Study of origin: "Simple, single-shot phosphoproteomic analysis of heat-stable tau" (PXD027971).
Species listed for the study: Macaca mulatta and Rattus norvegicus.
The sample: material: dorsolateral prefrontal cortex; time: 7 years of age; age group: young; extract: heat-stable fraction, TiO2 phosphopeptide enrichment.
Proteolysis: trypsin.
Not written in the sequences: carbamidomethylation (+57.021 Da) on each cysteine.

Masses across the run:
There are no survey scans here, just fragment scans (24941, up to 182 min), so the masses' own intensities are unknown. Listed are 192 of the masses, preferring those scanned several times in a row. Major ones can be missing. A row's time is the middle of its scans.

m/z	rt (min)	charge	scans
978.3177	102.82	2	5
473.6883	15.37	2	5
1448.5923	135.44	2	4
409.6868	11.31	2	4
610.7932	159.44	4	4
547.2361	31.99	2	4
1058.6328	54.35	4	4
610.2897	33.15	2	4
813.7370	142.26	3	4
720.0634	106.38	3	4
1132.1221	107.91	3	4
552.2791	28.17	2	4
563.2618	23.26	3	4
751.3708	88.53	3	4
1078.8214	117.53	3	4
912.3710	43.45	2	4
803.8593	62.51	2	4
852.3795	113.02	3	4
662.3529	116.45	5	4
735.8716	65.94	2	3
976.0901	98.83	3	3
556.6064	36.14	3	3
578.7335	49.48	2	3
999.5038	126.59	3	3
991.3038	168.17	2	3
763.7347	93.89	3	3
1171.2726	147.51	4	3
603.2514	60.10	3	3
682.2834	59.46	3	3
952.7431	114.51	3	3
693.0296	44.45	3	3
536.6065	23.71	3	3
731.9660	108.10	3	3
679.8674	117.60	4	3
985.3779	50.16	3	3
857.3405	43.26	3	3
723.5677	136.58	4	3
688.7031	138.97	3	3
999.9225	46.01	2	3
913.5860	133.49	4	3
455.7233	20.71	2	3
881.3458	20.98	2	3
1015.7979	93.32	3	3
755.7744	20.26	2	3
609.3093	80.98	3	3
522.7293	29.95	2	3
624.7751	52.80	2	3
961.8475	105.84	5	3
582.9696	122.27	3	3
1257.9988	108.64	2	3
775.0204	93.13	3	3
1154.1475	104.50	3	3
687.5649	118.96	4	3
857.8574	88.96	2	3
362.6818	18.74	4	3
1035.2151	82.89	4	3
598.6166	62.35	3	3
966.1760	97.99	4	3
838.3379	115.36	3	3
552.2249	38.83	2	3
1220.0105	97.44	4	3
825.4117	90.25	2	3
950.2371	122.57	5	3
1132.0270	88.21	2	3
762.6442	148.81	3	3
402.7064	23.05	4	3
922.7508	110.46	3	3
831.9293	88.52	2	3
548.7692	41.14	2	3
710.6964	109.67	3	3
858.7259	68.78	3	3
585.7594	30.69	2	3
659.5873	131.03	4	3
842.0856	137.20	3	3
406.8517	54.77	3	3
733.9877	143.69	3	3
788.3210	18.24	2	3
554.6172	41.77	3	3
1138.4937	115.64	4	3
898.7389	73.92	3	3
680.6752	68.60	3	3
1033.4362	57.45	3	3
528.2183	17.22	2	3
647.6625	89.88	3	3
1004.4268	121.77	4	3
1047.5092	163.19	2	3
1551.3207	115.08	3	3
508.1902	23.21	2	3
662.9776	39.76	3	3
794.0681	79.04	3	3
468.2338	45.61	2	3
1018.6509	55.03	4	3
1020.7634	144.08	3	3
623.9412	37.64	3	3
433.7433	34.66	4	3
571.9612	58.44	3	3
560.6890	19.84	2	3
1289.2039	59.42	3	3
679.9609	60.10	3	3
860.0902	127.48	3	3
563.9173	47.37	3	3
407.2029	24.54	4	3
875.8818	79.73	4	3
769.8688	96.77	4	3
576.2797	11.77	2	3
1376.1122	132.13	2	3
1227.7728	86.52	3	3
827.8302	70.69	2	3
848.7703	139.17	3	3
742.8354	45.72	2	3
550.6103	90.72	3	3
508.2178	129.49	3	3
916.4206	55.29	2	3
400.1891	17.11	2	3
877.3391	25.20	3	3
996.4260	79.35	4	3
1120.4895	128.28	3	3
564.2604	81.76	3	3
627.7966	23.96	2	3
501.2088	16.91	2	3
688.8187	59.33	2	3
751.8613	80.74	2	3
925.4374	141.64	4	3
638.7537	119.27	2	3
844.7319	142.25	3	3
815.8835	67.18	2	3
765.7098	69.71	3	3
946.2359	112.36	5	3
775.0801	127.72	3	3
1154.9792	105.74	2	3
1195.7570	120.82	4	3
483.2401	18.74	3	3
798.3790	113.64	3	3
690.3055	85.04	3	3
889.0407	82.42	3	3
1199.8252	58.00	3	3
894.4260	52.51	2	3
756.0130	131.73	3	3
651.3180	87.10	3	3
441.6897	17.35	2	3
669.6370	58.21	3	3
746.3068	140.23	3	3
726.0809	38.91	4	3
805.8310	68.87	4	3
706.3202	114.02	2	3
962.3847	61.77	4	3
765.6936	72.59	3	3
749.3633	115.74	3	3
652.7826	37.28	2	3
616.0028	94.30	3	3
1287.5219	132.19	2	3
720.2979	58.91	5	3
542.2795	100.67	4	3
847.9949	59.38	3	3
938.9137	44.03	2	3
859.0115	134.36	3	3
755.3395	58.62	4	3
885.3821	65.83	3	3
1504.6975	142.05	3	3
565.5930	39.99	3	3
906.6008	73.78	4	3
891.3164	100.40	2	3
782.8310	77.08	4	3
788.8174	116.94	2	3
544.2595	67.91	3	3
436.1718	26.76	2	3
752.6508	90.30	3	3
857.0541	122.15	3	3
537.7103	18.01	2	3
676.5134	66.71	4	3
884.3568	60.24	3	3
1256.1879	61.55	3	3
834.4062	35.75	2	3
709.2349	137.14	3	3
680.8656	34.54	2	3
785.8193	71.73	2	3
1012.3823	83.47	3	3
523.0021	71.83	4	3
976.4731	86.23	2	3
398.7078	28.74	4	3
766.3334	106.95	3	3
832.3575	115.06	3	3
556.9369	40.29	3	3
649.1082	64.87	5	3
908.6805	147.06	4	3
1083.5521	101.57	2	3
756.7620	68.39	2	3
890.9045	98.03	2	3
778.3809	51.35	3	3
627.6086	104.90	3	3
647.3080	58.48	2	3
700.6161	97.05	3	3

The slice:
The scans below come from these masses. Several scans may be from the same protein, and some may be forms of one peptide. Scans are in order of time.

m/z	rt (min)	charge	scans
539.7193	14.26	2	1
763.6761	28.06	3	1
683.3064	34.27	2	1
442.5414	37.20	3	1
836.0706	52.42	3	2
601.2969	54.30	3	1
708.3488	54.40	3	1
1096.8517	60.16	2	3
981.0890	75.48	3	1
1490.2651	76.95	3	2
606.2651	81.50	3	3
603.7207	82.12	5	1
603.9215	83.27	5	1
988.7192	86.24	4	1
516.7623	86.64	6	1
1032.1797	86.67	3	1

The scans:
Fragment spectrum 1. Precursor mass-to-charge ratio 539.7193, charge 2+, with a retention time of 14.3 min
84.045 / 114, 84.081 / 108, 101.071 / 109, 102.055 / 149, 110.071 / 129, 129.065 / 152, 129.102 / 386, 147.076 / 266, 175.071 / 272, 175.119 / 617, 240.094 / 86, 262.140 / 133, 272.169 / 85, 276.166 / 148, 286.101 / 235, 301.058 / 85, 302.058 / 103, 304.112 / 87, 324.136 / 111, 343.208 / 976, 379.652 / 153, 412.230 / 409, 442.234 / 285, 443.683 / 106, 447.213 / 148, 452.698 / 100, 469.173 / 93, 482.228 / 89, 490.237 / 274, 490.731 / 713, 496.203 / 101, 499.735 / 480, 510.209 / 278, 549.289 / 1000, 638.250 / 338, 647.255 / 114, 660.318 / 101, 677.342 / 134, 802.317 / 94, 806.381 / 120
Peak labels:
Imm-E-H2O: 84.045
Imm-Q: 101.071
Imm-E: 102.055
Imm-H: 110.071
a2: 147.076
b2: 175.071
y1: 175.119
b3-H2O: 286.101
b3: 304.112
y5²⁺: 324.136
y3: 343.208
y6-NH3²⁺: 379.652
y4-H3PO4: 412.230
y7-H2O²⁺: 443.683
y8-H3PO4²⁺: 447.213
p-H3PO4²⁺: 490.731
y8²⁺: 496.203
y4: 510.209
y5-H3PO4: 549.289
b6-H3PO4: 638.250
y6-H3PO4: 677.342
Suggested sequence: SSEQHS[Phospho]PAR [0.99]

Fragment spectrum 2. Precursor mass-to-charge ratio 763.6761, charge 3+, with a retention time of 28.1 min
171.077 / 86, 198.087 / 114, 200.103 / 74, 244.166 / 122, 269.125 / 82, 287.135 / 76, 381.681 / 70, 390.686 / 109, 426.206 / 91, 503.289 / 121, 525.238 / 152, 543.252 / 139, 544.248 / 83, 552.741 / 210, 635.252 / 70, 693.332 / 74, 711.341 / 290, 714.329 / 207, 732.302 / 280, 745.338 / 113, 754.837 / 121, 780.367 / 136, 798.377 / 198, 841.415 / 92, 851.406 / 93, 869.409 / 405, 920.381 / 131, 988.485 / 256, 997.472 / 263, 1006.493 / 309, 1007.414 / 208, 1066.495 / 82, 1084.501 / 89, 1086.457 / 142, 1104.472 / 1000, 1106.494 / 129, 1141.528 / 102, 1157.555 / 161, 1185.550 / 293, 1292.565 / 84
Peak labels:
int AQ: 200.103
y2: 244.166
int SAQ-H2O: 269.125
int SAQ: 287.135
b7-H2O²⁺: 390.686
b8-H2O²⁺: 426.206
b4-H2O: 525.238
b4: 543.252
y10²⁺: 552.741
y5: 635.252
b6-H2O: 693.332
b6: 711.341
y6: 732.302
b7-H2O: 780.367
b7: 798.377
a8: 841.415
b8-H2O: 851.406
b8: 869.409
y8: 920.381
b9: 997.472
y10-H3PO4: 1006.493
y9: 1007.414
b10-H2O: 1066.495
b10: 1084.501
y10-H2O: 1086.457
y10: 1104.472
a11: 1157.555
b11: 1185.550
y12: 1292.565
Suggested sequence: EERQPASAQSTPSTSPHSS[Phospho]PK [0.75]; EERQPASAQSTPSTSPHS[Phospho]SPK [0.20]

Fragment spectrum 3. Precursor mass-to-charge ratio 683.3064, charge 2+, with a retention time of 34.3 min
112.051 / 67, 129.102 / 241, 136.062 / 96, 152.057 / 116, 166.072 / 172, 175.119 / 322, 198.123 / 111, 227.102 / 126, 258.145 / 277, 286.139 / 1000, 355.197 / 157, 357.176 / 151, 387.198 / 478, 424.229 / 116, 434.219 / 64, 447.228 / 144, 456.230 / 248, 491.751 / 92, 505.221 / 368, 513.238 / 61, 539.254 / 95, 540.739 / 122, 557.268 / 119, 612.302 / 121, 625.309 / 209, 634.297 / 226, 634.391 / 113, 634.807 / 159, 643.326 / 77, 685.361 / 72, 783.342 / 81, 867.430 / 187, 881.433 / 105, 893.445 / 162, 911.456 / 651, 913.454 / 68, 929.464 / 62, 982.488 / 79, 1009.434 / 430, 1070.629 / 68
Peak labels:
y1: 175.119
int PE: 227.102
a3: 258.145
b3: 286.139
int PEK: 355.197
b4: 357.176
y3: 387.198
y8-H3PO4²⁺: 456.230
y9-H3PO4²⁺: 491.751
y8²⁺: 505.221
y9²⁺: 540.739
y5-H3PO4: 557.268
y6-H3PO4: 685.361
y6: 783.342
b9-H3PO4: 881.433
y8-H3PO4: 911.456
y9-H3PO4: 982.488
y8: 1009.434
Suggested sequence: DGLAPEKTS[Phospho]PDR [0.95]

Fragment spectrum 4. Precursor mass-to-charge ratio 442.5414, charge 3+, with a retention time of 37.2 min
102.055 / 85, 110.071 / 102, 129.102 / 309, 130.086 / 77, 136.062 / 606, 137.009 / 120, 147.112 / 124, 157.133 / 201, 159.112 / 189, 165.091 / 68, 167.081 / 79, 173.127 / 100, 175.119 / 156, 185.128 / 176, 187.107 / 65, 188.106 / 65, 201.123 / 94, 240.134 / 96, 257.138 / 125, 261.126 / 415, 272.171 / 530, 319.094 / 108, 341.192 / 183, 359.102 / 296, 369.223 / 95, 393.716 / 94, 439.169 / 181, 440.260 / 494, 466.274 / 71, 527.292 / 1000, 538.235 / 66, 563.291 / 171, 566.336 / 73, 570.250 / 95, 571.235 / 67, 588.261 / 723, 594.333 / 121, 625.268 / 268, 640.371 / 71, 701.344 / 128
Peak labels:
Imm-E: 102.055
int SV-CO: 159.112
int IS-CO: 173.127
y1: 175.119
int SV: 187.107
int IS: 201.123
b2-H2O: 240.134
y2: 272.171
y3-H3PO4: 341.192
y3: 439.169
y4-H3PO4: 440.260
y5-H3PO4: 527.292
y4: 538.235
b5-H2O: 570.250
b5-NH3: 571.235
b5: 588.261
y5: 625.268
y6-H3PO4: 640.371
b6: 701.344
Suggested sequence: KEQSDISVS[Phospho]PR [0.99]

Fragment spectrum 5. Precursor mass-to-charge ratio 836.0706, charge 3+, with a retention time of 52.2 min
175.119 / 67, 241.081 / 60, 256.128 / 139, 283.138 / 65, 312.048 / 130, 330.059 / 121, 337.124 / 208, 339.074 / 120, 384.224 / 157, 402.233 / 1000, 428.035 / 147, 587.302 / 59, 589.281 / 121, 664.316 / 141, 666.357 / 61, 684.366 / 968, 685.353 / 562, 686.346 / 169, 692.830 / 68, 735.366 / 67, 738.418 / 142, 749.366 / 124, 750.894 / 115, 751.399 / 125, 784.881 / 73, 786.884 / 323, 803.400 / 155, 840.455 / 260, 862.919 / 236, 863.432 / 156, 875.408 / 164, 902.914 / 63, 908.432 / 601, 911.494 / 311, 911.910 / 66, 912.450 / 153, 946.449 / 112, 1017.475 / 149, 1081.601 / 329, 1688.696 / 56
Peak labels:
int PGT: 256.128
int PGQ: 283.138
y4-H2O: 384.224
y4: 402.233
b15-H3PO4²⁺: 664.316
y7-H2O: 666.357
y7: 684.366
b16-H3PO4²⁺: 692.830
b17-H3PO4²⁺: 749.366
y16²⁺: 750.894
y16²⁺ M+1: 751.399
b18-H3PO4²⁺: 784.881
p-H3PO4³⁺: 803.400
y9: 840.455
b20-H3PO4²⁺: 862.919
b20-H2O²⁺: 902.914
b11-H3PO4: 908.432
y10: 911.494
b20²⁺: 911.910
y12: 1081.601
Suggested sequence: GS[Phospho]AGQAGRPGSPGHQGLAGVPGQPGTK [0.55]; GSAGQAGRPGS[Phospho]PGHQGLAGVPGQPGTK [0.35]

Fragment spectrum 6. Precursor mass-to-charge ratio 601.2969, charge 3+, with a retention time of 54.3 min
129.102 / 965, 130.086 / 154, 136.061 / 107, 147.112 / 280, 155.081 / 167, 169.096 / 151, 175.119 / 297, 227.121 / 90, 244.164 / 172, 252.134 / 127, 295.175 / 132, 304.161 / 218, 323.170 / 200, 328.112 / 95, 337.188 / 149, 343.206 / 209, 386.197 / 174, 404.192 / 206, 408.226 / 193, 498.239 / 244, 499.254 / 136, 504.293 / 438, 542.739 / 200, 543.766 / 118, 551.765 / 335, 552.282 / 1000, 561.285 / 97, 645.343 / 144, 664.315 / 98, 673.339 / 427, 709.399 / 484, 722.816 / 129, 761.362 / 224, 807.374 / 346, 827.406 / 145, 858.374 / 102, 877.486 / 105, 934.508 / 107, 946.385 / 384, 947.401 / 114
Peak labels:
y1: 175.119
int PGP: 252.134
int APGP: 323.170
int APPA: 337.188
y3: 343.206
y7²⁺: 404.192
int PPAAA: 408.226
y5-H3PO4: 499.254
a8: 645.343
b8: 673.339
y7-H3PO4: 709.399
y7: 807.374
b10: 827.406
y9-H3PO4: 877.486
y10-H3PO4: 934.508
Suggested sequence: GHAPPAAAPGPAPLSS[Phospho]PAR [0.70]; GHAPPAAAPGPAPLS[Phospho]SPAR [0.15]

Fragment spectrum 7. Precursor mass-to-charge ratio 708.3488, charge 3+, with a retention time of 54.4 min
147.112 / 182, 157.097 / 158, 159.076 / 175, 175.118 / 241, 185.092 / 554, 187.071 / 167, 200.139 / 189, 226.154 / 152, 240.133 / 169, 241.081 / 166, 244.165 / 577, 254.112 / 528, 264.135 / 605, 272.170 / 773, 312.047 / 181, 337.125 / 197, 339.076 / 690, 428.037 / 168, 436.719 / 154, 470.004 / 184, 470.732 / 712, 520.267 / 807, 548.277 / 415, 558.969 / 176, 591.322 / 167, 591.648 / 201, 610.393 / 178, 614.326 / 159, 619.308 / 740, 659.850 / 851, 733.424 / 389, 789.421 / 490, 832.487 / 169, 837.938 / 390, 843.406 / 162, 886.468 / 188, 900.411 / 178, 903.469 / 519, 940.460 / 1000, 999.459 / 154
Peak labels:
a2: 157.097
int AS: 159.076
y1: 175.118
b2: 185.092
int PK: 226.154
b3-H3PO4: 254.112
y9²⁺: 470.732
y10²⁺: 520.267
y5: 548.277
y17³⁺: 591.322
y6: 619.308
y15²⁺: 789.421
y8: 843.406
y17²⁺: 886.468
y9: 940.460
Suggested sequence: SPS[Phospho]PPPKVVDVPSHASQSAR [0.90]; S[Phospho]PSPPPKVVDVPSHASQSAR [0.10]

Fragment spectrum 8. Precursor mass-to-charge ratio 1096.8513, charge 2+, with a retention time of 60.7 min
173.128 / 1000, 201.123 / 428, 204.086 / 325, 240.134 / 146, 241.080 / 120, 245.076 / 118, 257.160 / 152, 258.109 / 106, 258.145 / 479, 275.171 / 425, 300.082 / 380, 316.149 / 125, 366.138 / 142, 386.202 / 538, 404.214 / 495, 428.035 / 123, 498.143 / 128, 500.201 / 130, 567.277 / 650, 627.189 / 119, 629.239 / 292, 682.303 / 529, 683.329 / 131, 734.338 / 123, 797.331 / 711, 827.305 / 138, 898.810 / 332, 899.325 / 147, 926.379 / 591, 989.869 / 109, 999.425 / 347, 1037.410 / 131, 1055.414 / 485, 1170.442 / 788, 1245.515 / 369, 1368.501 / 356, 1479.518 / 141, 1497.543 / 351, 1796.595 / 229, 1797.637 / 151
Peak labels: no assignments
Suggested sequence: no reliable match

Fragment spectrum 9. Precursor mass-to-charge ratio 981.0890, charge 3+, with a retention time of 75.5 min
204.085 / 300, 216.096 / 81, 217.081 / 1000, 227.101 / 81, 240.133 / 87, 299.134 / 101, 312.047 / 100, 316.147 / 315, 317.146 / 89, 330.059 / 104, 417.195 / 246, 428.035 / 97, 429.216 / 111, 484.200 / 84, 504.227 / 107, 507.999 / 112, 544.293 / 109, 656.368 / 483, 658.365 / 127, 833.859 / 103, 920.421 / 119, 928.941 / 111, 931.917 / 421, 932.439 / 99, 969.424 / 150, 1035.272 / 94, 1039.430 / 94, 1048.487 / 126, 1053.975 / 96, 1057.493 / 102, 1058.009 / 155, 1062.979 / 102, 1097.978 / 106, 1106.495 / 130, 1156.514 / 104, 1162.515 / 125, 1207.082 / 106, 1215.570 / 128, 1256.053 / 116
Peak labels:
int SQ: 216.096
b2: 217.081
int TSQ-H2O: 299.134
b3: 316.147
int TSQ: 317.146
b4: 417.195
b5: 504.227
y10²⁺: 544.293
y6: 656.368
y20-H3PO4²⁺: 1062.979
y21-H3PO4²⁺: 1106.495
Suggested sequence: SEVTSQSGLSNSS[Phospho]DS[Phospho]LDSSTRPPSVTR [0.20]; SEVTSQSGLS[Phospho]NSS[Phospho]DSLDSSTRPPSVTR [0.10]; SEVTSQSGLS[Phospho]NS[Phospho]SDSLDSSTRPPSVTR [0.10]; SEVTSQSGLSNS[Phospho]S[Phospho]DSLDSSTRPPSVTR [0.10]

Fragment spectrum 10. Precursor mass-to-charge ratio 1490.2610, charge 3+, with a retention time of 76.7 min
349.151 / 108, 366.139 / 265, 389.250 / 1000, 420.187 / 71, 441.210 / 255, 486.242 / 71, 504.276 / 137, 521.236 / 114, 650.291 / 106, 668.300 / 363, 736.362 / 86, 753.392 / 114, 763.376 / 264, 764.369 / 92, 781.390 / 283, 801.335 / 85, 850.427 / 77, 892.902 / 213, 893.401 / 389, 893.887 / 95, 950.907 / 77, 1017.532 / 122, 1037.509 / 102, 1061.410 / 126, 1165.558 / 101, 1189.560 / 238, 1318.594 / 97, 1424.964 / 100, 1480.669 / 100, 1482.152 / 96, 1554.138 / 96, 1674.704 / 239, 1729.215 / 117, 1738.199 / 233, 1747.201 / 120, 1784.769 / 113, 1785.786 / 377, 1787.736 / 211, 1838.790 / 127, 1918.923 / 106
Peak labels: no assignments
Suggested sequence: not identified

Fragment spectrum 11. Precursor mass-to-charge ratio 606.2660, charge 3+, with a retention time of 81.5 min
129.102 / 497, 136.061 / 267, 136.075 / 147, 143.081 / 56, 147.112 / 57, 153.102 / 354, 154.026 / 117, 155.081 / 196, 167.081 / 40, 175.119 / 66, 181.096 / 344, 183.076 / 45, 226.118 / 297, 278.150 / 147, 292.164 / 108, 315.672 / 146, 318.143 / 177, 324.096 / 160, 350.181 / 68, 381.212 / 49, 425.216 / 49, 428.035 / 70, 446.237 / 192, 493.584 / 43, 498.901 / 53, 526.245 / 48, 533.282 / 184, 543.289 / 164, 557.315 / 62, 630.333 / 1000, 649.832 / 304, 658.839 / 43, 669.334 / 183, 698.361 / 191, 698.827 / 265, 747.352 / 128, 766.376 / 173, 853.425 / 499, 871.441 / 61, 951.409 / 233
Peak labels:
Imm-Y: 136.075
b2: 143.081
int PG: 155.081
y1: 175.119
b3-H3PO4: 226.118
int YK: 292.164
y5²⁺: 315.672
int PGY: 318.143
b3: 324.096
y6-H3PO4²⁺: 350.181
int PGYK: 446.237
y4: 533.282
int PPGYK: 543.289
y5: 630.333
y12-H3PO4²⁺: 649.832
y13-H3PO4²⁺: 698.361
y12²⁺: 698.827
y13²⁺: 747.352
y8-H3PO4: 853.425
y8: 951.409
Suggested sequence: AAT[Phospho]PPGYKPGS[Phospho]PPNFR [0.99]

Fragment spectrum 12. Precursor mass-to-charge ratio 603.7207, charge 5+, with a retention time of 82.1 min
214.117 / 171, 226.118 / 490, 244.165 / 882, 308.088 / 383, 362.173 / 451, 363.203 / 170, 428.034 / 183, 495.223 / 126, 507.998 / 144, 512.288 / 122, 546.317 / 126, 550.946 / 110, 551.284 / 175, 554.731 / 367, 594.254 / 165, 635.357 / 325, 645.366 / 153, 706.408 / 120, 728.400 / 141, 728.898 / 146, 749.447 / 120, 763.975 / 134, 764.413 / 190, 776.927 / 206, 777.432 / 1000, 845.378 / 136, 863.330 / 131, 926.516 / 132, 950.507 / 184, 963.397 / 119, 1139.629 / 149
Peak labels:
b3: 214.117
int PPAP: 363.203
b6: 512.288
y10²⁺: 546.317
y15³⁺: 550.946
y15³⁺ M+1: 551.284
y12²⁺: 645.366
y14-H3PO4²⁺: 728.400
y14-H3PO4²⁺ M+1: 728.898
y15-H3PO4²⁺: 776.927
b9: 777.432
b13: 1139.629
Suggested sequence: AAAAARPPAPPPAPQPPS[Phospho]PTPSPPRPTLAR [0.85]

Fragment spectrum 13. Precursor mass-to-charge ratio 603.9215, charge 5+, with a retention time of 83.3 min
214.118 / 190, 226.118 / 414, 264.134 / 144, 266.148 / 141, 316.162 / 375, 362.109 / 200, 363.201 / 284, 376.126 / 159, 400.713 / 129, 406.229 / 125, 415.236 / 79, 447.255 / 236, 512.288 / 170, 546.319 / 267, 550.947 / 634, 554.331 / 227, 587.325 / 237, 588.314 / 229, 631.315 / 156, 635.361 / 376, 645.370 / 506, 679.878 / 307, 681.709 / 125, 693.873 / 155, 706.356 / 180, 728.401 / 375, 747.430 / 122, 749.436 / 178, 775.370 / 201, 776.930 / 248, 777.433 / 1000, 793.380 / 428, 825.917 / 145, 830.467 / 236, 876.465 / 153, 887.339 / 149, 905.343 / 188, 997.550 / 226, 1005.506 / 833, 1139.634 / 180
Peak labels:
b3: 214.118
int PPA: 266.148
int PPS[Phospho]: 362.109
int PPAP: 363.201
b6: 512.288
y10²⁺: 546.319
y15³⁺: 550.947
int PPPAPQ: 588.314
y12²⁺: 645.370
y13-H3PO4²⁺: 679.878
y14-H3PO4²⁺: 728.401
a9: 749.436
y15-H3PO4²⁺: 776.930
b9: 777.433
y15²⁺: 825.917
b13: 1139.634
Suggested sequence: AAAAARPPAPPPAPQPPS[Phospho]PTPSPPRPTLAR isolated at M+1 [0.85]

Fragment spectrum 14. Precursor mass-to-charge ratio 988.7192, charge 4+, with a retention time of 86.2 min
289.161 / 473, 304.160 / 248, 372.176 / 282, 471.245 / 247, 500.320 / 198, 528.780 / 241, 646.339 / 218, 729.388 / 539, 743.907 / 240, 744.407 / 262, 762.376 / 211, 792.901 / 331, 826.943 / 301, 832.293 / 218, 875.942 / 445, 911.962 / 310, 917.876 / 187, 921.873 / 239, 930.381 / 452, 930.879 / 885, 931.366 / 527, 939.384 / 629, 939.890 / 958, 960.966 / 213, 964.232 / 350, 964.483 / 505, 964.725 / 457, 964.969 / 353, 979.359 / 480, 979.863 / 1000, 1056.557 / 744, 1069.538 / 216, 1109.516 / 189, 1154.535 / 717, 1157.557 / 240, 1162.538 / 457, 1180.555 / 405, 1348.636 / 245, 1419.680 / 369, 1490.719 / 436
Peak labels: no assignments
Suggested sequence: not identified

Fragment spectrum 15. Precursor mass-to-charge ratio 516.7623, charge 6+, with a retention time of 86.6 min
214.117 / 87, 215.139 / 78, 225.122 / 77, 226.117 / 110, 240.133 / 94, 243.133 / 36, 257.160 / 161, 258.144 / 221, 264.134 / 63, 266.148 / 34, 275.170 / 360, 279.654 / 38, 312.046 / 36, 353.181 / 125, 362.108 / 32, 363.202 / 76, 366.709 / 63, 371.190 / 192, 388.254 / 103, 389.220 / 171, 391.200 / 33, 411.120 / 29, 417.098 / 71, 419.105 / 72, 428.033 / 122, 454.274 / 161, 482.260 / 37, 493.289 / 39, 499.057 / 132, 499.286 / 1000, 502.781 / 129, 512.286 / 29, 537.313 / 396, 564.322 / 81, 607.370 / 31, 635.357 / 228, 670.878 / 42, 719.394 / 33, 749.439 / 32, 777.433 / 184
Peak labels:
b3: 214.117
int PPA: 266.148
int PPS[Phospho]: 362.108
int PPAP: 363.202
b9²⁺: 389.220
y10³⁺: 391.200
y8²⁺: 454.274
b6: 512.286
y10-H3PO4²⁺: 537.313
a9: 749.439
b9: 777.433
Suggested sequence: AAAAARPPAPPPAPQPPS[Phospho]PTPS[Phospho]PPRPTLAR isolated at M+1 [0.40]; AAAAARPPAPPPAPQPPSPT[Phospho]PS[Phospho]PPRPTLAR isolated at M+1 [0.15]

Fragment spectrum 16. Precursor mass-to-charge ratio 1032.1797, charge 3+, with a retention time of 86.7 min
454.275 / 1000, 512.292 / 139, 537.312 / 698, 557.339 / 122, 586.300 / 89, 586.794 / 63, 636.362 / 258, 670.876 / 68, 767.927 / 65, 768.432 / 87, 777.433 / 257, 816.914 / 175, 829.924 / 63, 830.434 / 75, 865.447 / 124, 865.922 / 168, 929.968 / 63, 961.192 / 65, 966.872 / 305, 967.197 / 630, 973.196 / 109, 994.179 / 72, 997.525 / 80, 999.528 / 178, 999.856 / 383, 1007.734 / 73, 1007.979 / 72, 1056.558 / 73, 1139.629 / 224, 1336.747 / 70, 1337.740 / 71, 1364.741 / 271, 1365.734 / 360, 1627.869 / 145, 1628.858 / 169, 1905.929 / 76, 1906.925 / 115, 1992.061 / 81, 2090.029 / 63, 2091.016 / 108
Compared with scan 12, this peptide measures about 79.95 Da heavier. Shared peaks include that scan's b6, b9 and b13. Moved by the same mass, divided by the ion's charge: scan 12's y10²⁺ to 586.300.
Peak labels:
y8²⁺: 454.275
b6: 512.292
y10-H3PO4²⁺: 537.312
y5: 557.339
y10²⁺: 586.300
y12-H3PO4²⁺: 636.362
b9: 777.433
y15-H3PO4²⁺: 816.914
p-H3PO4³⁺: 999.528
p-H3PO4³⁺ M+1: 999.856
b13: 1139.629
a15: 1336.747
a15 M+1: 1337.740
b15: 1364.741
b15 M+1: 1365.734
b18-H3PO4: 1627.869
b20-H2O: 1905.929
b20-NH3: 1906.925
b22-H3PO4: 2090.029
b22-H3PO4 M+1: 2091.016
Suggested sequence: AAAAARPPAPPPAPQPPS[Phospho]PTPS[Phospho]PPRPTLAR [0.85]

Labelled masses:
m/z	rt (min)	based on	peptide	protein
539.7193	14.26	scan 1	SSEQHS[Phospho]PAR	CCDC92
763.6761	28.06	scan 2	EERQPASAQSTPSTSPHSS[Phospho]PK (site uncertain)	Putative monooxygenase p33MONOX (A0A1D5QAK4)
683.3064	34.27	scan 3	DGLAPEKTS[Phospho]PDR	RSRC2
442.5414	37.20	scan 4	KEQSDISVS[Phospho]PR	RSRC2
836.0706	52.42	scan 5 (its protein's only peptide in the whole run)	GS[Phospho]AGQAGRPGSPGHQGLAGVPGQPGTK (site uncertain)	COL9A2 (rests on one peptide)
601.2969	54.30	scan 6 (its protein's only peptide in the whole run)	GHAPPAAAPGPAPLSS[Phospho]PAR (site uncertain)	TMEM163 (rests on one peptide)
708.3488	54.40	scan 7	SPS[Phospho]PPPKVVDVPSHASQSAR (site uncertain)	ATN1
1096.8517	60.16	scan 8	unknown	-
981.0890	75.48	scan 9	SEVTSQSGLSNSS[Phospho]DS[Phospho]LDSSTRPPSVTR (only a guess)	DLGAP4, if the peptide is right
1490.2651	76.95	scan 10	unknown	-
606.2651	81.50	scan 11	AAT[Phospho]PPGYKPGS[Phospho]PPNFR	ATN1
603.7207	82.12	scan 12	AAAAARPPAPPPAPQPPS[Phospho]PTPSPPRPTLAR	AKT1S1
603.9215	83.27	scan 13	AAAAARPPAPPPAPQPPS[Phospho]PTPSPPRPTLAR isolated at M+1	AKT1S1
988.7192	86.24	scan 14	unknown	-
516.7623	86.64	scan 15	AAAAARPPAPPPAPQPPS[Phospho]PTPS[Phospho]PPRPTLAR isolated at M+1 (only a guess)	AKT1S1, if the peptide is right
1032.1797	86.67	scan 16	AAAAARPPAPPPAPQPPS[Phospho]PTPS[Phospho]PPRPTLAR	AKT1S1

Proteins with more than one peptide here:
- Scans 3 and 4: 2 peptides of Arginine/serine-rich coiled-coil protein 2 (RSRC2, H9ZCK2). These scans cover residues 9-20 and 24-34 of its 435 residues.
- Scans 7 and 11: 2 peptides of Atrophin 1 (ATN1, F7G4Z0). These scans cover residues 642-657 and 737-756 of its 1243 residues.